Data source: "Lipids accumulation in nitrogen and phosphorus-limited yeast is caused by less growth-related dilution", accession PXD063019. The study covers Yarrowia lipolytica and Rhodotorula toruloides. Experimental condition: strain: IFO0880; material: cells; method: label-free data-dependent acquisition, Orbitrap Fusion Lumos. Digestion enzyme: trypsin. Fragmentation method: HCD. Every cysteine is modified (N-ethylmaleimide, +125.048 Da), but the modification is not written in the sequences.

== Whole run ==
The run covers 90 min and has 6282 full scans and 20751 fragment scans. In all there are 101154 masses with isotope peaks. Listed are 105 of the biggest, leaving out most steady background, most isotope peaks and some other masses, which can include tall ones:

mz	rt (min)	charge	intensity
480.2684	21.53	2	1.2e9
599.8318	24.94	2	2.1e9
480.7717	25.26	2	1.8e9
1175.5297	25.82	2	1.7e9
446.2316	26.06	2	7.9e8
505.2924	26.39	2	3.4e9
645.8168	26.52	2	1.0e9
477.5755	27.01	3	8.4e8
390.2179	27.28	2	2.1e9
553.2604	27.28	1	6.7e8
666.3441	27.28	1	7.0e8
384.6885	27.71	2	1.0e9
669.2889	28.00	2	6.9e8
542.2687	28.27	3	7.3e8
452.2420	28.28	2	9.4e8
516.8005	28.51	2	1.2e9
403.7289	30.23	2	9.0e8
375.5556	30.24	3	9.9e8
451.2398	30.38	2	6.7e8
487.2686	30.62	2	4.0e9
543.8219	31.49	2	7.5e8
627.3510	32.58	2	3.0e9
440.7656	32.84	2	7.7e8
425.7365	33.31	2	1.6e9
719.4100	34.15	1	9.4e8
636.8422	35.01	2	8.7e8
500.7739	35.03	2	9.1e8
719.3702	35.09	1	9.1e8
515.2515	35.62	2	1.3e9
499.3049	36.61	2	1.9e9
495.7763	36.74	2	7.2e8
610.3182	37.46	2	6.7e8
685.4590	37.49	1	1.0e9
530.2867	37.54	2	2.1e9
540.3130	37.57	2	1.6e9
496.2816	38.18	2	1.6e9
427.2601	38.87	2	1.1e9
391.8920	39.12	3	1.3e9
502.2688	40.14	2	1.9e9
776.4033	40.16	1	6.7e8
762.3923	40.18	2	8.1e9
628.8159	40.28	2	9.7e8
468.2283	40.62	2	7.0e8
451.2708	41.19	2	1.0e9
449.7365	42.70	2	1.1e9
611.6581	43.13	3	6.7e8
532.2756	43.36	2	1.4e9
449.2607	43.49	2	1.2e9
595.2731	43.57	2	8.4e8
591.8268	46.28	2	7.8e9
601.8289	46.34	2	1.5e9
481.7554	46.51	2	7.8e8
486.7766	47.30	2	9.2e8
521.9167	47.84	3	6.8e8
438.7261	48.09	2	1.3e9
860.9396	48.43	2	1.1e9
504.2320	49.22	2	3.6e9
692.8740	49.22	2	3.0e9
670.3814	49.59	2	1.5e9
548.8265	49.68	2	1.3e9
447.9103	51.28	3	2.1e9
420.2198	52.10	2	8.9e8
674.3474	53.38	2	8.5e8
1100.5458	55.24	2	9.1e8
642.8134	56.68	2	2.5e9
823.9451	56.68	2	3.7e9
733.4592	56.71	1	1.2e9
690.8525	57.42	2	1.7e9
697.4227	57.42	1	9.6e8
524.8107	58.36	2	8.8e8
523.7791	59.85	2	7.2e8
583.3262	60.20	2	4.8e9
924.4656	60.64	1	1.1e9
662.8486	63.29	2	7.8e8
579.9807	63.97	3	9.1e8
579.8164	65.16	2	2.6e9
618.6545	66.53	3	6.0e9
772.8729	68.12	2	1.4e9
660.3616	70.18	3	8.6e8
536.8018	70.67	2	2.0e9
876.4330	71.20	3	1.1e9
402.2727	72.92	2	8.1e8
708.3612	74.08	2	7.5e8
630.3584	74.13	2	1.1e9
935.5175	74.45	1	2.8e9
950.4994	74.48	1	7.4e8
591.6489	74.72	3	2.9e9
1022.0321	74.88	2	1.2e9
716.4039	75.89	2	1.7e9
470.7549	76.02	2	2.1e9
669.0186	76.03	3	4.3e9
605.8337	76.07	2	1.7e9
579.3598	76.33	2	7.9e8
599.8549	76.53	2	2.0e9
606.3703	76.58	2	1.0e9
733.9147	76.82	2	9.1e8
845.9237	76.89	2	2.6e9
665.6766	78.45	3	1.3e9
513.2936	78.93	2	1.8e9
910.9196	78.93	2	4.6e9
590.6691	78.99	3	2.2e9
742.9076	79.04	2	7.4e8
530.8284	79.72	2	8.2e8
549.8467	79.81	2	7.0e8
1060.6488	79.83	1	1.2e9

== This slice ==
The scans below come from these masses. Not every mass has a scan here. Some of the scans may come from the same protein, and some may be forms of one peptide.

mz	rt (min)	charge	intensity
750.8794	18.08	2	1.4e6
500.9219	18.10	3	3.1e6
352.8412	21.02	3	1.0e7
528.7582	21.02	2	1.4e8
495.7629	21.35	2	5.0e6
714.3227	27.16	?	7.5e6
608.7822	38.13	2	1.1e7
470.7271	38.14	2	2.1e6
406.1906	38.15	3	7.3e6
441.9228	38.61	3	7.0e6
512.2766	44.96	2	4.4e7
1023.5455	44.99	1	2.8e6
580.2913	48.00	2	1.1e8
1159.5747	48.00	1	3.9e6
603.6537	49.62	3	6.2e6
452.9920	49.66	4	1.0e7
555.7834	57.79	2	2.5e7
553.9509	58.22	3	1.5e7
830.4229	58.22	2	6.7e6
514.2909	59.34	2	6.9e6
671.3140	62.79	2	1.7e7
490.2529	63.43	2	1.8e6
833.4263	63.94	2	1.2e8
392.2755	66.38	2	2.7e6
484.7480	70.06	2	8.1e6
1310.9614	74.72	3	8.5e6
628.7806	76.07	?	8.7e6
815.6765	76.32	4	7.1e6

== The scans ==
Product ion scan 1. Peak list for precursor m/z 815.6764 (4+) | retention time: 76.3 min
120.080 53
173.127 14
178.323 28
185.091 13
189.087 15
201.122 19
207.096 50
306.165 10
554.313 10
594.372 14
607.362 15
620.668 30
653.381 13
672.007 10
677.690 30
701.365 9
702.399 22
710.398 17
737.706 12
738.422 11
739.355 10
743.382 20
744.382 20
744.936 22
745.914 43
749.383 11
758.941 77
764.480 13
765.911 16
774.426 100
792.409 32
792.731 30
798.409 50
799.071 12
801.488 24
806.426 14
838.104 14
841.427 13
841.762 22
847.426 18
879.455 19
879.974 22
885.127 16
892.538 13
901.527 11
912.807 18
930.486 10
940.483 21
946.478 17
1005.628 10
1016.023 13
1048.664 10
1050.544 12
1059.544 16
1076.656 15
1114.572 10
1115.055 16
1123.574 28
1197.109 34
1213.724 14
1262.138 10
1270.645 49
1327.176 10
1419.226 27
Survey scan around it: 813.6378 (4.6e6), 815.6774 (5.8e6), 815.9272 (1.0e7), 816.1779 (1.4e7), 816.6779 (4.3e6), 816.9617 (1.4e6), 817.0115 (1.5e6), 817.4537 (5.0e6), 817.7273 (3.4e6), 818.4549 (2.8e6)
Fragment ions: 207.096 [y2 +TS]; 306.165 [y3 +V]; 653.381 [b12^2+]; 710.398 [b13^2+ +N]; 745.914 [b14^2+ +A]; 774.426 [b15^2+ +G]; 879.974 [b17^2+ +PN]; 930.486 [b18^2+ +T]; 620.668 [b18^3+]; 1016.023 [b20^2+ +NG]; 677.690 [b20^3+]; 1059.544 [b21^2+ +S]; 1123.574 [b22^2+ +Q]; 749.383 [b22^3+]; 1197.109 [b23^2+ +F]; 798.409 [b23^3+]; 1270.645 [b24^2+ +F]; 847.426 [b24^3+]; 1327.176 [b25^2+ +I]; 885.127 [b25^3+]; 189.087 [y2-18]; 702.399 [y7-18]; 765.911 [b15-17^2+]; 1050.544 [b21-18^2+]; 1114.572 [b22-18^2+]; 1115.055 [b22-17^2+]; 1262.138 [b24-17^2+]; 1419.226 [b27-18^2+]; 173.127 [internal LS-28]; 201.122 [internal LS]; 120.080 [Imm-F]
Top hit: LRHTKPGLLSMANAGPNTNGSQFFITTVVTS (confidence 0.90)
From: Peptidyl-prolyl cis-trans isomerase (Rt10032_c02g0744, A0A511K8Q7)

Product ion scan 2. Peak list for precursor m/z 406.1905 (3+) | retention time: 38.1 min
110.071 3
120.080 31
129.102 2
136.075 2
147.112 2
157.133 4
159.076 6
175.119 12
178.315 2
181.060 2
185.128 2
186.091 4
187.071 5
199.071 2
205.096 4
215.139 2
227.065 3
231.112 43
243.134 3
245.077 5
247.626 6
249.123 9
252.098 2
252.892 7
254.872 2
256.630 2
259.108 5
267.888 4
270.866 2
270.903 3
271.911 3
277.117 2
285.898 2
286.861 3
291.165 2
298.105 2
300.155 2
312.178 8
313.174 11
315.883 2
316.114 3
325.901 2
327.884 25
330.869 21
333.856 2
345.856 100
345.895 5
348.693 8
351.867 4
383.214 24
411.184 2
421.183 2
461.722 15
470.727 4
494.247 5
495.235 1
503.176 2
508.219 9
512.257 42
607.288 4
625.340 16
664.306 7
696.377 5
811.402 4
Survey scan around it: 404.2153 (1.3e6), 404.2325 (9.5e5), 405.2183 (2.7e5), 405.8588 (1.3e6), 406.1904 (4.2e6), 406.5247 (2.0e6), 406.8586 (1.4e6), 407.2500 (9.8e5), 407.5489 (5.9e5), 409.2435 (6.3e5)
Fragment ions: 175.119 [y1 +R]; 312.178 [y2 +H]; 383.214 [y3 +A]; 512.257 [y4 +E]; 256.630 [y4^2+]; 625.340 [y5 +L]; 313.174 [y5^2+]; 696.377 [y6 +A]; 348.693 [y6^2+]; 811.402 [y7 +D]; 470.727 [y8^2+ +E]; 277.117 [b2 +EF]; 494.247 [y4-18]; 495.235 [y4-17]; 247.626 [y4-18^2+]; 461.722 [y8-18^2+]; 259.108 [b2-18]; 503.176 [b4-18]; 249.123 [a2]; 157.133 [internal AL-28]; 159.076 [internal DA-28]; 185.128 [internal AL]; 187.071 [internal DA]; 215.139 [internal LE-28]; 227.065 [internal ED-18]; 243.134 [internal LE]; 245.077 [internal ED]; 298.105 [internal EDA-18]; 300.155 [internal DAL]; 316.114 [internal EDA]; 110.071 [Imm-H]; 120.080 [Imm-F]
Top hit: EFEDALEAHR (confidence 0.99)
From: Condensin complex subunit 1 (FGENESH: predicted gene_18.102, A0A0K3CST1)

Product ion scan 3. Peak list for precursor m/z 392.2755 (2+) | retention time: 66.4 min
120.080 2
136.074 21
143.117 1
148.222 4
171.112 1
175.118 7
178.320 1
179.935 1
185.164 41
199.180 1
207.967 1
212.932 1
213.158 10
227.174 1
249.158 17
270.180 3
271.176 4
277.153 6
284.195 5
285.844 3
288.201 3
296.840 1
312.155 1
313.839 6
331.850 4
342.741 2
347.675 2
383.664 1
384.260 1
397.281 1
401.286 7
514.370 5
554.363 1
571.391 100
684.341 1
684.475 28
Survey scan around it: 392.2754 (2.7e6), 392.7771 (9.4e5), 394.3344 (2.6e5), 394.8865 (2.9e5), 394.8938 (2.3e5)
Fragment ions: 175.118 [y1 +R]; 288.201 [y2 +L]; 401.286 [y3 +I]; 514.370 [y4 +L]; 571.391 [y5 +G]; 684.475 [y6 +L]; 342.741 [y6^2+]; 213.158 [b2 +VL]; 270.180 [b3 +G]; 271.176 [y2-17]; 384.260 [y3-17]; 554.363 [y5-17]; 185.164 [a2]; 143.117 [internal LG-28]; 171.112 [internal LG]; 199.180 [internal LI-28]; 227.174 [internal LI]; 284.195 [internal LGL]; 397.281 [internal LGLI]
Top hit: VLGLILR (confidence 0.45); else VLGLLIR (confidence 0.45)
From: Condensin complex subunit 1 (FGENESH: predicted gene_18.102, A0A0K3CST1)

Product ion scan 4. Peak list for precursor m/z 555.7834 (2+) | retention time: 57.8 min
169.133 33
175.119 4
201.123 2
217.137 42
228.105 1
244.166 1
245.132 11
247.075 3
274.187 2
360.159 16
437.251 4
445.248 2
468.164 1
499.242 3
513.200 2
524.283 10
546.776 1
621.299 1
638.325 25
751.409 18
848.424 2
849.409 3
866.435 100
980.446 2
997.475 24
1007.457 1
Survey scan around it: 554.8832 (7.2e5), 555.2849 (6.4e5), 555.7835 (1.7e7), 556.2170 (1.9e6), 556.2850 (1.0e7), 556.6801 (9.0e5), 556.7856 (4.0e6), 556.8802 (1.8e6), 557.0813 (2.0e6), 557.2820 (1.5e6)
Fragment ions: 175.119 [y1 +R]; 274.187 [y2 +V]; 437.251 [y3 +Y]; 524.283 [y4 +S]; 638.325 [y5 +N]; 751.409 [y6 +L]; 866.435 [y7 +D]; 997.475 [y8 +M]; 499.242 [y8^2+]; 245.132 [b2 +LM]; 360.159 [b3 +D]; 621.299 [y5-17]; 848.424 [y7-18]; 849.409 [y7-17]; 980.446 [y8-17]; 217.137 [a2]; 546.776 [parent-18^2+]; 247.075 [internal MD]
Top hit: LMDLNSYVR (confidence 0.99)
From: Condensin complex subunit 1 (FGENESH: predicted gene_18.102, A0A0K3CST1)

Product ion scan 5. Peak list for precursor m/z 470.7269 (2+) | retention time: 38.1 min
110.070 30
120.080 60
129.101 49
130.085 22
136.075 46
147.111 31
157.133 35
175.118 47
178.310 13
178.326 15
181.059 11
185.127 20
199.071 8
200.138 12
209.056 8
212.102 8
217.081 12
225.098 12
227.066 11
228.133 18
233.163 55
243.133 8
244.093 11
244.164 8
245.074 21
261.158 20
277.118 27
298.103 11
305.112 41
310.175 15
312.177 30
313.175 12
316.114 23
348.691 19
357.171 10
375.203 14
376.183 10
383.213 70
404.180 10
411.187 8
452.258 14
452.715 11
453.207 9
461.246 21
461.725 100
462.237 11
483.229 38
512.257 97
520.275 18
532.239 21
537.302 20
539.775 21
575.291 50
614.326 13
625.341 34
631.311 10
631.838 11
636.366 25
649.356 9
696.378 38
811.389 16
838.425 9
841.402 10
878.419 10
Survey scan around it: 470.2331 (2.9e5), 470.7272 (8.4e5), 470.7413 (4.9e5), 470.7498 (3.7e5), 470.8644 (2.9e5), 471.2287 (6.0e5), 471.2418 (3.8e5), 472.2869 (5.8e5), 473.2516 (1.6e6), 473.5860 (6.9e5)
Against scan 2, the neutral mass is about 276.11 Da lighter. The two peak together, so the shorter may have broken off the longer in the ion source. Shared peaks include scan 2's y1, y2, y3, y4, y5, y5^2+, y6 and y6^2+.
Fragment ions: 175.118 [y1 +R]; 312.177 [y2 +H]; 383.213 [y3 +A]; 512.257 [y4 +E]; 625.341 [y5 +L]; 313.175 [y5^2+]; 696.378 [y6 +A]; 348.691 [y6^2+]; 245.074 [b2 +ED]; 316.114 [b3 +A]; 227.066 [b2-18]; 298.103 [b3-18]; 411.187 [b4-18]; 217.081 [a2]; 461.725 [parent-18^2+]; 110.070 [Imm-H]
Top hit: EDALEAHR (confidence 0.99)
From: Condensin complex subunit 1 (FGENESH: predicted gene_18.102, A0A0K3CST1)

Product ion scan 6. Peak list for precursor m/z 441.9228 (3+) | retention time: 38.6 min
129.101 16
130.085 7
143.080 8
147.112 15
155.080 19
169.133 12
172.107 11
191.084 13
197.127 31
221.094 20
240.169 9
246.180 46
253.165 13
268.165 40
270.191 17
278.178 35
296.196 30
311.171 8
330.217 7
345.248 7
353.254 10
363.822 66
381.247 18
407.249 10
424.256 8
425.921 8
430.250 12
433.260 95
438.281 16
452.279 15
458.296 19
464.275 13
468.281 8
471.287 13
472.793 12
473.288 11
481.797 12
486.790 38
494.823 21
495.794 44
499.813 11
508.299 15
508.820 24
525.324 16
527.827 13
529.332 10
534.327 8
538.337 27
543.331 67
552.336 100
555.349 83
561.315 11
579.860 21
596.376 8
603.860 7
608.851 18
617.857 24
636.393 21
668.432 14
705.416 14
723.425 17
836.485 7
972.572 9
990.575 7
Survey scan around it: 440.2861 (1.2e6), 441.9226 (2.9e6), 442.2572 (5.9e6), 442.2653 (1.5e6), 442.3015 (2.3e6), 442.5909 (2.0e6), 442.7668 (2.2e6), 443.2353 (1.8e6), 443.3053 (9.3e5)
Fragment ions: 221.094 [y2 +MA]; 270.191 [b2 +LR]; 407.249 [b3 +H]; 508.299 [b4 +T]; 636.393 [b5 +K]; 452.279 [b8^2+ +PGL]; 508.820 [b9^2+ +L]; 552.336 [b10^2+ +S]; 617.857 [b11^2+ +M]; 253.165 [b2-17]; 499.813 [b9-18^2+]; 543.331 [b10-18^2+]; 608.851 [b11-18^2+]; 268.165 [internal PGL]; 381.247 [internal PGLL]; 468.281 [internal PGLLS]
Top hit: LRHTKPGLLSMA (confidence 0.99)
From: Peptidyl-prolyl cis-trans isomerase (Rt10032_c02g0744, A0A511K8Q7)

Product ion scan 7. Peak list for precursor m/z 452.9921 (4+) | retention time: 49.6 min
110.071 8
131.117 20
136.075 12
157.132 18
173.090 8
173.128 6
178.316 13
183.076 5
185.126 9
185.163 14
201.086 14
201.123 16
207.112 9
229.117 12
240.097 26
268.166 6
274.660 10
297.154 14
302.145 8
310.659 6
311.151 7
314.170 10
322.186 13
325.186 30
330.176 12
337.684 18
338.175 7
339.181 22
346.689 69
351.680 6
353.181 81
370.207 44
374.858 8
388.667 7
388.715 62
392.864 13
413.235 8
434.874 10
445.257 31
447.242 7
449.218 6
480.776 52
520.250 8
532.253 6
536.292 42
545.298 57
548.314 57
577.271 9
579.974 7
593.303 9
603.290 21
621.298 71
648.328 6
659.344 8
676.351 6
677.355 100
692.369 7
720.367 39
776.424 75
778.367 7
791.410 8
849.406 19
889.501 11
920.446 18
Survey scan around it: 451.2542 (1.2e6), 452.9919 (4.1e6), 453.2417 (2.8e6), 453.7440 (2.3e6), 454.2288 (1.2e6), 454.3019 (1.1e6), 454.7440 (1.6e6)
Fragment ions: 548.314 [y5]; 274.660 [y5^2+]; 677.355 [y6 +E]; 339.181 [y6^2+]; 776.424 [y7 +V]; 388.715 [y7^2+]; 889.501 [y8 +I]; 445.257 [y8^2+]; 480.776 [y9^2+ +A]; 545.298 [y10^2+ +E]; 579.974 [y15^3+]; 520.250 [b4]; 621.298 [b5 +T]; 311.151 [b5^2+]; 720.367 [b6 +V]; 849.406 [b7 +E]; 920.446 [b8 +A]; 659.344 [y6-18]; 330.176 [y6-18^2+]; 536.292 [y10-18^2+]; 603.290 [b5-18]; 302.145 [b5-18^2+]; 351.680 [b6-18^2+]; 207.112 [a2]; 593.303 [a5]; 692.369 [a6]; 157.132 [internal AI-28]; 173.090 [internal EA-28]; 173.128 [internal TV-28]; 183.076 [internal EA-18]; 185.126 [internal AI]; 201.086 [internal EA]; 201.123 [internal TV]; 229.117 [internal VE]; 314.170 [internal EAI]; 413.235 [internal VEAI]; 136.075 [Imm-Y]
Top hit: AYRETVEAIVESTRGK (confidence 0.99)
From: P-loop containing nucleoside triphosphate hydrolase protein (AAT19DRAFT_12209, A0A2T0AFJ9)

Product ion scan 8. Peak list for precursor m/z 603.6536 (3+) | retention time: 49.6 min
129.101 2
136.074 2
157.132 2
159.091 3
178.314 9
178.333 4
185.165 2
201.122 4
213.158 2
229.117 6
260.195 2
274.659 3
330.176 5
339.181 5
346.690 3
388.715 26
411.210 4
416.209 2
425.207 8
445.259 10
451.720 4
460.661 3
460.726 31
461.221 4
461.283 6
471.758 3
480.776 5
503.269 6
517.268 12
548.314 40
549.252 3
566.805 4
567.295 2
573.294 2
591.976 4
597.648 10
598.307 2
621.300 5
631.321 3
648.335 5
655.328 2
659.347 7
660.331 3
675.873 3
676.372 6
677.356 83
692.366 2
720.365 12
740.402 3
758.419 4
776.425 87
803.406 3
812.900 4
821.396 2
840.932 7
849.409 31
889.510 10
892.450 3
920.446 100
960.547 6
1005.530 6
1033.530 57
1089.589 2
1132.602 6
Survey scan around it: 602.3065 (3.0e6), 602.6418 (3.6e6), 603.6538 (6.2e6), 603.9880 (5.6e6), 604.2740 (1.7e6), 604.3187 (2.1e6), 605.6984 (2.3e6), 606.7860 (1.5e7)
The same neutral mass as scan 7, in a different charge state and at about the same time. The peaks in common include that scan's y5^2+, y6, y6^2+, y7, y7^2+, y8, y8^2+ and y9^2+.
Fragment ions: 461.283 [y4]; 548.314 [y5 +S]; 274.659 [y5^2+]; 677.356 [y6 +E]; 339.181 [y6^2+]; 776.425 [y7 +V]; 388.715 [y7^2+]; 889.510 [y8 +I]; 445.259 [y8^2+]; 960.547 [y9 +A]; 480.776 [y9^2+]; 1089.589 [y10 +E]; 621.300 [b5]; 720.365 [b6 +V]; 849.409 [b7 +E]; 425.207 [b7^2+]; 920.446 [b8 +A]; 460.726 [b8^2+]; 1033.530 [b9 +I]; 517.268 [b9^2+]; 1132.602 [b10 +V]; 566.805 [b10^2+]; 631.321 [b11^2+ +E]; 803.406 [b14^2+ +STR]; 129.101 [y1-18]; 659.347 [y6-18]; 660.331 [y6-17]; 330.176 [y6-18^2+]; 758.419 [y7-18]; 451.720 [b8-18^2+]; 892.450 [a8]; 1005.530 [a9]; 597.648 [parent-18^3+]; 185.165 [internal IV-28]; 201.122 [internal TV]; 213.158 [internal IV]; 229.117 [internal VE]; 136.074 [Imm-Y]
Top hit: AYRETVEAIVESTRGK (confidence 0.99)
From: P-loop containing nucleoside triphosphate hydrolase protein (AAT19DRAFT_12209, A0A2T0AFJ9)

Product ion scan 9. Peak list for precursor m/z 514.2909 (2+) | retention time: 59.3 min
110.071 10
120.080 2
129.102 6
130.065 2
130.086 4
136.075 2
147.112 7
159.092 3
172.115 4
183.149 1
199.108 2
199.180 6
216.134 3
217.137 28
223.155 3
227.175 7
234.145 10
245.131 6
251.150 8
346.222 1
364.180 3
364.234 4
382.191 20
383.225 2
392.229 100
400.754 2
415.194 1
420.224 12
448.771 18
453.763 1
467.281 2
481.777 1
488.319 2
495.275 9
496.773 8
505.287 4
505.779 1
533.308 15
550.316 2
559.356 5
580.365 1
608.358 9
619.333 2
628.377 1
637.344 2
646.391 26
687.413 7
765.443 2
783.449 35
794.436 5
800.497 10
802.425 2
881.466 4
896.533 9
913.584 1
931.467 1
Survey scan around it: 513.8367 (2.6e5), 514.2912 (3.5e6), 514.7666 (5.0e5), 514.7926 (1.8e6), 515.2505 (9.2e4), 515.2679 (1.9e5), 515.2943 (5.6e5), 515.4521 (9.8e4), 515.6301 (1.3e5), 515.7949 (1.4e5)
Fragment ions: 147.112 [y1 +K]; 234.145 [y2 +S]; 420.224 [y3 +W]; 533.308 [y4 +I]; 646.391 [y5 +L]; 783.449 [y6 +H]; 392.229 [y6^2+]; 896.533 [y7 +L]; 448.771 [y7^2+]; 245.131 [b2 +ML]; 382.191 [b3 +H]; 495.275 [b4 +L]; 608.358 [b5 +I]; 794.436 [b6 +W]; 881.466 [b7 +S]; 129.102 [y1-18]; 130.086 [y1-17]; 216.134 [y2-18]; 628.377 [y5-18]; 765.443 [y6-18]; 383.225 [y6-18^2+]; 364.180 [b3-18]; 217.137 [a2]; 467.281 [a4]; 580.365 [a5]; 505.287 [parent-18^2+]; 505.779 [parent-17^2+]; 199.180 [internal LI-28]; 223.155 [internal LH-28]; 227.175 [internal LI]; 251.150 [internal LH]; 364.234 [internal LHL]; 550.316 [internal HLIW]; 110.071 [Imm-H]; 159.092 [Imm-W]
Top hit: MLHLIWSK (confidence 0.99)
From: Condensin complex subunit 1 (FGENESH: predicted gene_18.102, A0A0K3CST1)

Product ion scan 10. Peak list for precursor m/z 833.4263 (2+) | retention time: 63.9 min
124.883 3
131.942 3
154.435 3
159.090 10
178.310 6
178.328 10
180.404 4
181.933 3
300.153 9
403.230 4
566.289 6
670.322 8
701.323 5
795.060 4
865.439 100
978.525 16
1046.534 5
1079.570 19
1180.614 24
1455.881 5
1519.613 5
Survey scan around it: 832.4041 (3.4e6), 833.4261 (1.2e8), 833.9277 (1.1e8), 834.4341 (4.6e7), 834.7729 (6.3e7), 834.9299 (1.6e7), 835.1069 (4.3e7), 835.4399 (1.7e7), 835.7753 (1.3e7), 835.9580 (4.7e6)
Fragment ions: 403.230 [y5]; 566.289 [y6 +Y]; 865.439 [y9 +PTT]; 978.525 [y10 +I]; 1079.570 [y11 +T]; 1180.614 [y12 +T]; 300.153 [b3 +LGE]; 670.322 [b6-18]; 159.090 [Imm-W]
Top hit: LGEWTTIPTTYAGGAK (confidence 0.90)
From: 1-(5-phosphoribosyl)-5-[(5-phosphoribosylamino)methylideneamino] imidazole-4-carboxamide isomerase (FGENESH: predicted gene_17.61, A0A0K3CRL4)

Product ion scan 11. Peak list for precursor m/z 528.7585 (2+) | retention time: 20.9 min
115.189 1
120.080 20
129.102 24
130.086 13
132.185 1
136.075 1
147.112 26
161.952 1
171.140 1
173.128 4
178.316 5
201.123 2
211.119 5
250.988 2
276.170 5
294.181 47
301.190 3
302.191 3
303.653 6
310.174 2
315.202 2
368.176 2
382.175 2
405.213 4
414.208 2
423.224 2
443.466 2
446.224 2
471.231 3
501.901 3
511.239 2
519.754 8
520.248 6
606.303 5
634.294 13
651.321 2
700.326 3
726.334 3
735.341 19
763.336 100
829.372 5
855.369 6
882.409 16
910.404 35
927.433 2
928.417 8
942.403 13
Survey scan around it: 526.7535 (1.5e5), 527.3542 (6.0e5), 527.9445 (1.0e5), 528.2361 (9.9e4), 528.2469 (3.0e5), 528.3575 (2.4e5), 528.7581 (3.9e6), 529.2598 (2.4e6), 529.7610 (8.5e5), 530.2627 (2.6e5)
Fragment ions: 147.112 [y1 +K]; 294.181 [y2 +F]; 423.224 [y3 +E]; 700.326 [y6 +GGY]; 829.372 [y7 +E]; 414.208 [b4]; 471.231 [b5 +G]; 634.294 [b6 +Y]; 763.336 [b7 +E]; 382.175 [b7^2+]; 910.404 [b8 +F]; 129.102 [y1-18]; 130.086 [y1-17]; 276.170 [y2-18]; 405.213 [y3-18]; 211.119 [b2-17]; 606.303 [a6]; 735.341 [a7]; 882.409 [a8]; 519.754 [parent-18^2+]; 520.248 [parent-17^2+]; 120.080 [Imm-F]; 136.075 [Imm-Y]
Top hit: AREGGYEFK (confidence 0.99)
From: Putative mitochondrion protein (AAT19DRAFT_15424, A0A2T0A778)

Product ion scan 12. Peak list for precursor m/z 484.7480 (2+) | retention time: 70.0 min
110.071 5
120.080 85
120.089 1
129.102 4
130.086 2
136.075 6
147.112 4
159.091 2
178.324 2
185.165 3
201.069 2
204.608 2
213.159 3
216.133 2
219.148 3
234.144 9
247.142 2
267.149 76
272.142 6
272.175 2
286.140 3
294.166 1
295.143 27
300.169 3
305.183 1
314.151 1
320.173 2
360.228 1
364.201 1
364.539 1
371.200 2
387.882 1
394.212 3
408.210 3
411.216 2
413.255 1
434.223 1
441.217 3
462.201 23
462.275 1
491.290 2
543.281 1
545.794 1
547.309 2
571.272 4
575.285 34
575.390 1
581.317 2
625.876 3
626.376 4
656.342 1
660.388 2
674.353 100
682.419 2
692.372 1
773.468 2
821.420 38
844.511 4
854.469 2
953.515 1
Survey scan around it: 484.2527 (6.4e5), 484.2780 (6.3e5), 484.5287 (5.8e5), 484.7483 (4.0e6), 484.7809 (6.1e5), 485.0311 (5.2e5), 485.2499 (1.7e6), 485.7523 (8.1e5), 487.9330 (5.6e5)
Fragment ions: 147.112 [y1 +K]; 234.144 [y2 +S]; 462.201 [y3 +C]; 575.285 [y4 +L]; 674.353 [y5 +V]; 821.420 [y6 +F]; 411.216 [y6^2+]; 295.143 [b2 +FF]; 394.212 [b3 +V]; 129.102 [y1-18]; 130.086 [y1-17]; 216.133 [y2-18]; 656.342 [y5-18]; 267.149 [a2]; 185.165 [internal VL-28]; 213.159 [internal VL]; 219.148 [internal FV-28]; 247.142 [internal FV]; 360.228 [internal FVL]; 441.217 [internal VLC]; 120.080 [Imm-F]
Top hit: FFVLCSK (confidence 0.99)
From: FGENESH: predicted gene_9.403 protein (FGENESH: predicted gene_9.403, A0A0K3CPT3)

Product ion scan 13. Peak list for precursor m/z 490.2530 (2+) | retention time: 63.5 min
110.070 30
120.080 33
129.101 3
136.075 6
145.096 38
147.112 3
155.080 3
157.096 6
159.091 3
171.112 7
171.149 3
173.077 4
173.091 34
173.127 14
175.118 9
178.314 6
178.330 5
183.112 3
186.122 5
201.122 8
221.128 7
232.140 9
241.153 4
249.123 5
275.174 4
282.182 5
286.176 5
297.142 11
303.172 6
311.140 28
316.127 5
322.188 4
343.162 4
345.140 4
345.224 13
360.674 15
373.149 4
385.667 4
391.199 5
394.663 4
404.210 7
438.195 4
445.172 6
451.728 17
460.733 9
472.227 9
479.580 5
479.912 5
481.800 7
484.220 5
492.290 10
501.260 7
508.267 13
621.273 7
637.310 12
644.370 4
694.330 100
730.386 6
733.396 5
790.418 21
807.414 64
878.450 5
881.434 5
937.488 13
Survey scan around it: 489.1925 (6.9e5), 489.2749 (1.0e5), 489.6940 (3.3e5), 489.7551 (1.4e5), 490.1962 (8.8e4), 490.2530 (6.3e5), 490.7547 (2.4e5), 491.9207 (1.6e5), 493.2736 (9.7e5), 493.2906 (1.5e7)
Fragment ions: no ion series assigned
Top hit: no peptide assigned

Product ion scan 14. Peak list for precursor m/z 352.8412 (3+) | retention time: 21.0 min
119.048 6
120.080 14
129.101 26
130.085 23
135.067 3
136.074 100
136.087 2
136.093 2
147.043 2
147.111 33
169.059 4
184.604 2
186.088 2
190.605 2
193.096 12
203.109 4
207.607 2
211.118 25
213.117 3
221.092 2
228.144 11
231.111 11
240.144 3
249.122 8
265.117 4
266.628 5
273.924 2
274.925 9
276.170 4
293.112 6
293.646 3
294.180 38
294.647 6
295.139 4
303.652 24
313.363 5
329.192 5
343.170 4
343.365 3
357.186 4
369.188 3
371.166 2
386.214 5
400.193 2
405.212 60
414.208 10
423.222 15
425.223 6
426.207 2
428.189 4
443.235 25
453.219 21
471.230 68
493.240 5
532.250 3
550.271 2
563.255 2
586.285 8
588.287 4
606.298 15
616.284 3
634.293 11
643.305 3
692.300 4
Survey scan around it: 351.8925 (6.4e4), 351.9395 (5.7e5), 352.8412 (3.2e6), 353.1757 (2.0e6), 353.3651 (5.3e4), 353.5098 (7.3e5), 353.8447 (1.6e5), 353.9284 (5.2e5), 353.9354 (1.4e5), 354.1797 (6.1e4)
The same neutral mass as scan 11, at another charge and at about the same time. Shared peaks include scan 11's b4, b5, b6, y1, y2 and y3.
Fragment ions: 147.111 [y1 +K]; 294.180 [y2 +F]; 423.222 [y3 +E]; 586.285 [y4 +Y]; 293.646 [y4^2+]; 643.305 [y5 +G]; 493.240 [y8^2+ +REG]; 228.144 [b2 +AR]; 357.186 [b3 +E]; 414.208 [b4 +G]; 207.607 [b4^2+]; 471.230 [b5 +G]; 634.293 [b6 +Y]; 129.101 [y1-18]; 130.085 [y1-17]; 276.170 [y2-18]; 405.212 [y3-18]; 203.109 [y3-18^2+]; 211.118 [b2-17]; 453.219 [b5-18]; 616.284 [b6-18]; 329.192 [a3]; 386.214 [a4]; 443.235 [a5]; 606.298 [a6]; 193.096 [internal GY-28]; 221.092 [internal GY]; 265.117 [internal YE-28]; 293.112 [internal YE]; 343.170 [internal REG]; 400.193 [internal REGG]; 120.080 [Imm-F]; 136.074 [Imm-Y]
Top hit: AREGGYEFK (confidence 0.99)
From: Putative mitochondrion protein (AAT19DRAFT_15424, A0A2T0A778)

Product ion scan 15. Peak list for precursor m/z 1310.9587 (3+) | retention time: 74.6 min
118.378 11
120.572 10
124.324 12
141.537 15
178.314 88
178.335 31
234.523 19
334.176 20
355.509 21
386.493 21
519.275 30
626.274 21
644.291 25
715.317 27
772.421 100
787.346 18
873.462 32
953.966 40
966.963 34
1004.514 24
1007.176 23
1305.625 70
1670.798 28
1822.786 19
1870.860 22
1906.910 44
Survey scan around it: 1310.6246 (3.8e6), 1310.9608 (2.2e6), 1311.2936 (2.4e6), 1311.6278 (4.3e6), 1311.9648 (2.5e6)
Fragment ions: no ion series assigned
Top hit: no peptide assigned
Several fragments fit a peptide of similar m/z: EETAGGVAPGEGADYVIMTPGVGLDSK/2 at m/z 1310.62, with 519.275 [y5]; 644.291 [b7]; 772.421 [y8]; 873.462 [y9]; 1004.514 [y10]

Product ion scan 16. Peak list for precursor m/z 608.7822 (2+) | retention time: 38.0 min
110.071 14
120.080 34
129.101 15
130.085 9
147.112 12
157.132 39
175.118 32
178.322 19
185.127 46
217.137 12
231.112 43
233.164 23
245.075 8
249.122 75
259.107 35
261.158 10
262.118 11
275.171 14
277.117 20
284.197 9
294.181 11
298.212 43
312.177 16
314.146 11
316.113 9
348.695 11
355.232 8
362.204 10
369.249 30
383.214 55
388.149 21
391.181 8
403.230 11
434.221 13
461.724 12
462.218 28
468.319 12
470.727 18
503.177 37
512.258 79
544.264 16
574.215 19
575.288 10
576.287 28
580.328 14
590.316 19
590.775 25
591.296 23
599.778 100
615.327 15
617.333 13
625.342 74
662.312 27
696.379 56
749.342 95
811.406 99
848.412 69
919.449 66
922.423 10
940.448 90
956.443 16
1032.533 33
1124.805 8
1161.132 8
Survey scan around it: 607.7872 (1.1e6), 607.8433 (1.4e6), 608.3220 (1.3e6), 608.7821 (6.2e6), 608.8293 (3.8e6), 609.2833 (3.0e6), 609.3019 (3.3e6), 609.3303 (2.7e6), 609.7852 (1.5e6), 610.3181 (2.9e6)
Same neutral mass as scan 2, at another charge and at about the same time. Shared peaks include that scan's y2, y3, y4, y5, y6, y6^2+, y7 and y8^2+.
Fragment ions: 175.118 [y1 +R]; 312.177 [y2 +H]; 383.214 [y3 +A]; 512.258 [y4 +E]; 625.342 [y5 +L]; 696.379 [y6 +A]; 348.695 [y6^2+]; 811.406 [y7 +D]; 940.448 [y8 +E]; 470.727 [y8^2+]; 544.264 [y9^2+ +F]; 277.117 [b2 +EF]; 461.724 [y8-18^2+]; 462.218 [y8-17^2+]; 259.107 [b2-18]; 388.149 [b3-18]; 503.177 [b4-18]; 574.215 [b5-18]; 249.122 [a2]; 599.778 [parent-18^2+]; 245.075 [internal ED]; 316.113 [internal EDA]; 110.071 [Imm-H]; 120.080 [Imm-F]
Top hit: EFEDALEAHR (confidence 0.99)
From: Condensin complex subunit 1 (FGENESH: predicted gene_18.102, A0A0K3CST1)
Probably mixed in: ALLAVSGQDSQK/2 at m/z 608.83, with 147.112 [y1]; 185.127 [b2]; 275.171 [y2]; 298.212 [b3]; 362.204 [y3]; 369.249 [b4]; 468.319 [b5]; 662.312 [y6]; 749.342 [y7]; 848.412 [y8]; 919.449 [y9]; 1032.533 [y10]

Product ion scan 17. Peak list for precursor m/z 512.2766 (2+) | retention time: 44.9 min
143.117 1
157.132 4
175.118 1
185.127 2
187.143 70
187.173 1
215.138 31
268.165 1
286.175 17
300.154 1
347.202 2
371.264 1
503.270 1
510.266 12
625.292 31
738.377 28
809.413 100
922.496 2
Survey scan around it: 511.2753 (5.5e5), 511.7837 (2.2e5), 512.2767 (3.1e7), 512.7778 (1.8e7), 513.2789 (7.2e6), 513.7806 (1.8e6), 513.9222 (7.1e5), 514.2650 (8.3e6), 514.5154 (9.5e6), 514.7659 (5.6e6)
Fragment ions: 175.118 [y1 +R]; 347.202 [y3 +TA]; 510.266 [y4 +Y]; 625.292 [y5 +D]; 738.377 [y6 +I]; 809.413 [y7 +A]; 922.496 [y8 +L]; 215.138 [b2 +TL]; 286.175 [b3 +A]; 268.165 [b3-18]; 187.143 [a2]; 503.270 [parent-18^2+]; 157.132 [internal LA-28]; 185.127 [internal LA]; 300.154 [internal AID]
Top hit: TLAIDYTAR (confidence 0.99)
From: Putative mitochondrion protein (AAT19DRAFT_15424, A0A2T0A778)

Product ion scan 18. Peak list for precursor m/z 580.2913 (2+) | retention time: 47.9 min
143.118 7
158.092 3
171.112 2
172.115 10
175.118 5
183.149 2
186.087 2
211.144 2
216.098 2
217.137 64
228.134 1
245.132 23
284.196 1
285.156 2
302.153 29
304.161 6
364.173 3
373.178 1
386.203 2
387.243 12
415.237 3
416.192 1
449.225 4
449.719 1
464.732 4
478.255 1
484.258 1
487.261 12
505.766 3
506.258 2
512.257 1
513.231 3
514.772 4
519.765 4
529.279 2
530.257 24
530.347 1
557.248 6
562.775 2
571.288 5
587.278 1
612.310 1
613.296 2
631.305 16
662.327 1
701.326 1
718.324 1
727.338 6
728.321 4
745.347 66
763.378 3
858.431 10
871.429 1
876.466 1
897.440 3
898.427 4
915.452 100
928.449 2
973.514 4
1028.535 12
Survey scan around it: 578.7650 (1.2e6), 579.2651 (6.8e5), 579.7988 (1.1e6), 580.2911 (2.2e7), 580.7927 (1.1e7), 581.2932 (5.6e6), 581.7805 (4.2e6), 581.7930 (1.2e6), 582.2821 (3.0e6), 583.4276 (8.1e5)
Fragment ions: 175.118 [y1 +R]; 304.161 [y2 +E]; 530.257 [y4 +PE]; 631.305 [y5 +T]; 745.347 [y6 +N]; 373.178 [y6^2+]; 858.431 [y7 +I]; 915.452 [y8 +G]; 1028.535 [y9 +L]; 514.772 [y9^2+]; 245.132 [b2 +ML]; 302.153 [b3 +G]; 415.237 [b4 +I]; 529.279 [b5 +N]; 158.092 [y1-17]; 513.231 [y4-17]; 727.338 [y6-18]; 728.321 [y6-17]; 364.173 [y6-18^2+]; 897.440 [y8-18]; 898.427 [y8-17]; 449.225 [y8-18^2+]; 449.719 [y8-17^2+]; 505.766 [y9-18^2+]; 506.258 [y9-17^2+]; 512.257 [b5-17]; 613.296 [b6-17]; 217.137 [a2]; 387.243 [a4]; 571.288 [parent-18^2+]; 143.118 [internal LG-28]; 171.112 [internal LG]; 216.098 [internal NT]; 228.134 [internal IN]; 284.196 [internal LGI]; 285.156 [internal GIN]; 386.203 [internal GINT]
Top hit: MLGINTPEER (confidence 0.99)
From: Hydrolase (FGENESH: predicted gene_6.62, A0A0K3CC38)

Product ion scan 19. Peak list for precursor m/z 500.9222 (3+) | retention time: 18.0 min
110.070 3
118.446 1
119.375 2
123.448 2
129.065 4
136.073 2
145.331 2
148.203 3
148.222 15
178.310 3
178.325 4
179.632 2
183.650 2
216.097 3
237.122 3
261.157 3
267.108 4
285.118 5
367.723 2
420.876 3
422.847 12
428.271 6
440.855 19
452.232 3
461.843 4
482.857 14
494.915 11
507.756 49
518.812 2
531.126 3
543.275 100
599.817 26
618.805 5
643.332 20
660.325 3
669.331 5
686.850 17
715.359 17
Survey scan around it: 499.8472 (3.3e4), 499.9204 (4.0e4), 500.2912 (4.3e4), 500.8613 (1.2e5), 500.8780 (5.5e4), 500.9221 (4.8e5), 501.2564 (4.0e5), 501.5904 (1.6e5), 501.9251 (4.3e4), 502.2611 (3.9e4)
Fragment ions: 428.271 [y3 +RPR]; 507.756 [y10^2+]; 543.275 [y11^2+ +A]; 599.817 [y12^2+ +I]; 643.332 [y13^2+ +S]; 686.850 [y14^2+ +S]; 715.359 [y15^2+ +G]; 129.065 [b2 +AG]; 216.097 [b3 +S]; 285.118 [b4-18]; 494.915 [parent-18^3+]
Top hit: AGSSIAGAQSGADRPR (confidence 0.90)
From: BY PROTMAP: gi|342321213|gb|EGU13148.1| Proteophosphoglycan ppg4 [Rhodotorula glutinis ATCC 204091] (FGENESH: predicted gene_12.97, A0A0K3CSB3)

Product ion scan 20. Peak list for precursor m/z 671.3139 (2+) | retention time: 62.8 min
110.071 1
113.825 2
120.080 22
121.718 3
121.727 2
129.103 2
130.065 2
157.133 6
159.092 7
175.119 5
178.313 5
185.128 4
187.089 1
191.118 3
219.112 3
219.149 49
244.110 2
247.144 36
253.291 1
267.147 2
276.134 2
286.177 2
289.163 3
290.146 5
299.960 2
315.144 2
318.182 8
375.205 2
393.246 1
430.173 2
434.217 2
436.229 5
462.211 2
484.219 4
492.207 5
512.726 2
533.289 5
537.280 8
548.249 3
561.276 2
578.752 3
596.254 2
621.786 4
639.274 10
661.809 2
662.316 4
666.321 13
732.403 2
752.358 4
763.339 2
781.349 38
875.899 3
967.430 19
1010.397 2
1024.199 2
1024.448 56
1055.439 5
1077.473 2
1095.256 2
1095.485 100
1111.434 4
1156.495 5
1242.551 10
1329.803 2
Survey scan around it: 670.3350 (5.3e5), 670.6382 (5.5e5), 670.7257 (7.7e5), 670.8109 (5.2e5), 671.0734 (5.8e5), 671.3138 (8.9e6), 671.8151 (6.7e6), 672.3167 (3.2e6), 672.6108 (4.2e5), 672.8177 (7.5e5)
Fragment ions: 175.119 [y1 +R]; 289.163 [y2 +N]; 436.229 [y3 +F]; 537.280 [y4 +T]; 666.321 [y5 +E]; 781.349 [y6 +D]; 967.430 [y7 +W]; 484.219 [y7^2+]; 1024.448 [y8 +G]; 512.726 [y8^2+]; 1095.485 [y9 +A]; 548.249 [y9^2+]; 1242.551 [y10 +F]; 621.786 [y10^2+]; 247.144 [b2 +VF]; 318.182 [b3 +A]; 375.205 [b4 +G]; 561.276 [b5 +W]; 763.339 [y6-18]; 1077.473 [y9-18]; 219.149 [a2]; 533.289 [a5]; 662.316 [parent-18^2+]; 191.118 [internal FA-28]; 219.112 [internal FA]; 244.110 [internal GW]; 276.134 [internal FAG]; 315.144 [internal AGW]; 430.173 [internal AGWD]; 462.211 [internal FAGW]; 492.207 [internal ETFN]; 120.080 [Imm-F]; 159.092 [Imm-W]
Top hit: VFAGWDETFNR (confidence 0.99)
From: P-loop containing nucleoside triphosphate hydrolase protein (AAT19DRAFT_12209, A0A2T0AFJ9)

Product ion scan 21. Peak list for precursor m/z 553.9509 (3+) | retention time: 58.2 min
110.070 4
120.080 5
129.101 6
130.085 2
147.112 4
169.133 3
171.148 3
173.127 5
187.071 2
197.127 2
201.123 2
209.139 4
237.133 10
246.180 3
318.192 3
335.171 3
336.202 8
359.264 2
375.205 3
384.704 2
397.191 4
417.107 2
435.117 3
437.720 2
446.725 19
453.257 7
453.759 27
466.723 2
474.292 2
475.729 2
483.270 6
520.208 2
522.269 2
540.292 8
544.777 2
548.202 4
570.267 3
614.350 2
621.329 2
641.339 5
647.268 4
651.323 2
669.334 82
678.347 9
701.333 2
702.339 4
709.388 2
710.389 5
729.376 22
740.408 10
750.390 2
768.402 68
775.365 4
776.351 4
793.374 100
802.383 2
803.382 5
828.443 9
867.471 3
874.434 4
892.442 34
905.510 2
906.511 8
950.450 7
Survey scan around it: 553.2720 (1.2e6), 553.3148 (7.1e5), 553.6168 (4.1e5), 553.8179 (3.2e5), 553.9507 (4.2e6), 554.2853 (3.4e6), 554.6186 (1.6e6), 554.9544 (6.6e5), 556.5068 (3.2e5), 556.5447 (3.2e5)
Fragment ions: 147.112 [y1 +K]; 246.180 [y2 +V]; 359.264 [y3 +I]; 474.292 [y4 +D]; 621.329 [y5 +M[+15.9949]]; 678.347 [y6 +G]; 793.374 [y7 +D]; 397.191 [y7^2+]; 892.442 [y8 +V]; 446.725 [y8^2+]; 237.133 [b2 +HV]; 336.202 [b3 +V]; 483.270 [b4 +F]; 540.292 [b5 +G]; 669.334 [b6 +E]; 335.171 [b6^2+]; 768.402 [b7 +V]; 384.704 [b7^2+]; 867.471 [b8 +V]; 129.101 [y1-18]; 130.085 [y1-17]; 614.350 [y6-64]; 729.376 [y7-64]; 775.365 [y7-18]; 776.351 [y7-17]; 828.443 [y8-64]; 874.434 [y8-18]; 437.720 [y8-18^2+]; 318.192 [b3-18]; 651.323 [b6-18]; 750.390 [b7-18]; 209.139 [a2]; 641.339 [a6]; 740.408 [a7]; 187.071 [internal GE]; 435.117 [internal DGM[+15.9949]D]; 110.070 [Imm-H]; 120.080 [Imm-F]
Top hit: HVVFGEVVDGM[+15.9949]DIVK (confidence 0.99)
From: Peptidyl-prolyl cis-trans isomerase (Rt10032_c02g0744, A0A511K8Q7)

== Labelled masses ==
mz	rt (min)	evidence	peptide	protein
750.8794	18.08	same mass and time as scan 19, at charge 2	AGSSIAGAQSGADRPR	BY PROTMAP: gi|342321213|gb|EGU13148.1| Proteophosphoglycan ppg4 [Rhodotorula glutinis ATCC 204091] (A0A0K3CSB3)
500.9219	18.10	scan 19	AGSSIAGAQSGADRPR	BY PROTMAP: gi|342321213|gb|EGU13148.1| Proteophosphoglycan ppg4 [Rhodotorula glutinis ATCC 204091] (A0A0K3CSB3)
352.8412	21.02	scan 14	AREGGYEFK	Putative mitochondrion protein (A0A2T0A778)
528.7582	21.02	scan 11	AREGGYEFK	Putative mitochondrion protein (A0A2T0A778)
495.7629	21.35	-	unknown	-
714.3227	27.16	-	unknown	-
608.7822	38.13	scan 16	EFEDALEAHR	Condensin complex subunit 1 (A0A0K3CST1)
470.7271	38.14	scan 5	EDALEAHR	Condensin complex subunit 1 (A0A0K3CST1)
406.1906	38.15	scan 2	EFEDALEAHR	Condensin complex subunit 1 (A0A0K3CST1)
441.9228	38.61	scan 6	LRHTKPGLLSMA	Peptidyl-prolyl cis-trans isomerase (A0A511K8Q7)
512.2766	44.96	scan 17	TLAIDYTAR	Putative mitochondrion protein (A0A2T0A778)
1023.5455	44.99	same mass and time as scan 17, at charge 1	TLAIDYTAR	Putative mitochondrion protein (A0A2T0A778)
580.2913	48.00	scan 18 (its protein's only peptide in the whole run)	MLGINTPEER	Hydrolase (A0A0K3CC38) (rests on one peptide)
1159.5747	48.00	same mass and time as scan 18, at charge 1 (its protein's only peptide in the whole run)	MLGINTPEER	Hydrolase (A0A0K3CC38) (rests on one peptide)
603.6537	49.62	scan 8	AYRETVEAIVESTRGK	P-loop containing nucleoside triphosphate hydrolase protein (A0A2T0AFJ9)
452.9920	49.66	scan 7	AYRETVEAIVESTRGK	P-loop containing nucleoside triphosphate hydrolase protein (A0A2T0AFJ9)
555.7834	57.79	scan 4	LMDLNSYVR	Condensin complex subunit 1 (A0A0K3CST1)
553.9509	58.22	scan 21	HVVFGEVVDGM[+15.9949]DIVK	Peptidyl-prolyl cis-trans isomerase (A0A511K8Q7)
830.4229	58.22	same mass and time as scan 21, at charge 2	HVVFGEVVDGM[+15.9949]DIVK	Peptidyl-prolyl cis-trans isomerase (A0A511K8Q7)
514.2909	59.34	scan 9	MLHLIWSK	Condensin complex subunit 1 (A0A0K3CST1)
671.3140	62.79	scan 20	VFAGWDETFNR	P-loop containing nucleoside triphosphate hydrolase protein (A0A2T0AFJ9)
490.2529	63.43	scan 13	unknown	-
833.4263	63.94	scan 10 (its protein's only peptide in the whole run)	LGEWTTIPTTYAGGAK	1-(5-phosphoribosyl)-5-[(5-phosphoribosylamino)methylideneamino] imidazole-4-carboxamide isomerase (A0A0K3CRL4) (rests on one peptide)
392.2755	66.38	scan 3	VLGLILR (I or L uncertain)	Condensin complex subunit 1 (A0A0K3CST1)
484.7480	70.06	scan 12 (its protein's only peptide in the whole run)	FFVLCSK	FGENESH: predicted gene_9.403 protein (A0A0K3CPT3) (rests on one peptide)
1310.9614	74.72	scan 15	unknown	-
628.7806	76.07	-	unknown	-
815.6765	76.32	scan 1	LRHTKPGLLSMANAGPNTNGSQFFITTVVTS	Peptidyl-prolyl cis-trans isomerase (A0A511K8Q7)

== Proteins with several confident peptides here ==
- Scans 1, 6 and 21: 3 peptides of Peptidyl-prolyl cis-trans isomerase (Rt10032_c02g0744, A0A511K8Q7). These scans cover residues 102-132 and 138-152 of its 177 residues.
- Scans 2, 3, 4, 5, 9 and 16: 5 peptides of Condensin complex subunit 1 (FGENESH: predicted gene_18.102, A0A0K3CST1). These scans cover residues 393-399, 431-439, 678-685 and 1339-1348 of its 1400 residues.
- Scans 7, 8 and 20: 2 peptides of P-loop containing nucleoside triphosphate hydrolase protein (AAT19DRAFT_12209, A0A2T0AFJ9). These scans cover residues 101-116 and 142-152 of its 713 residues.
- Scans 11, 14 and 17: 2 peptides of Putative mitochondrion protein (AAT19DRAFT_15424, A0A2T0A778). These scans cover residues 93-101 and 221-229 of its 232 residues.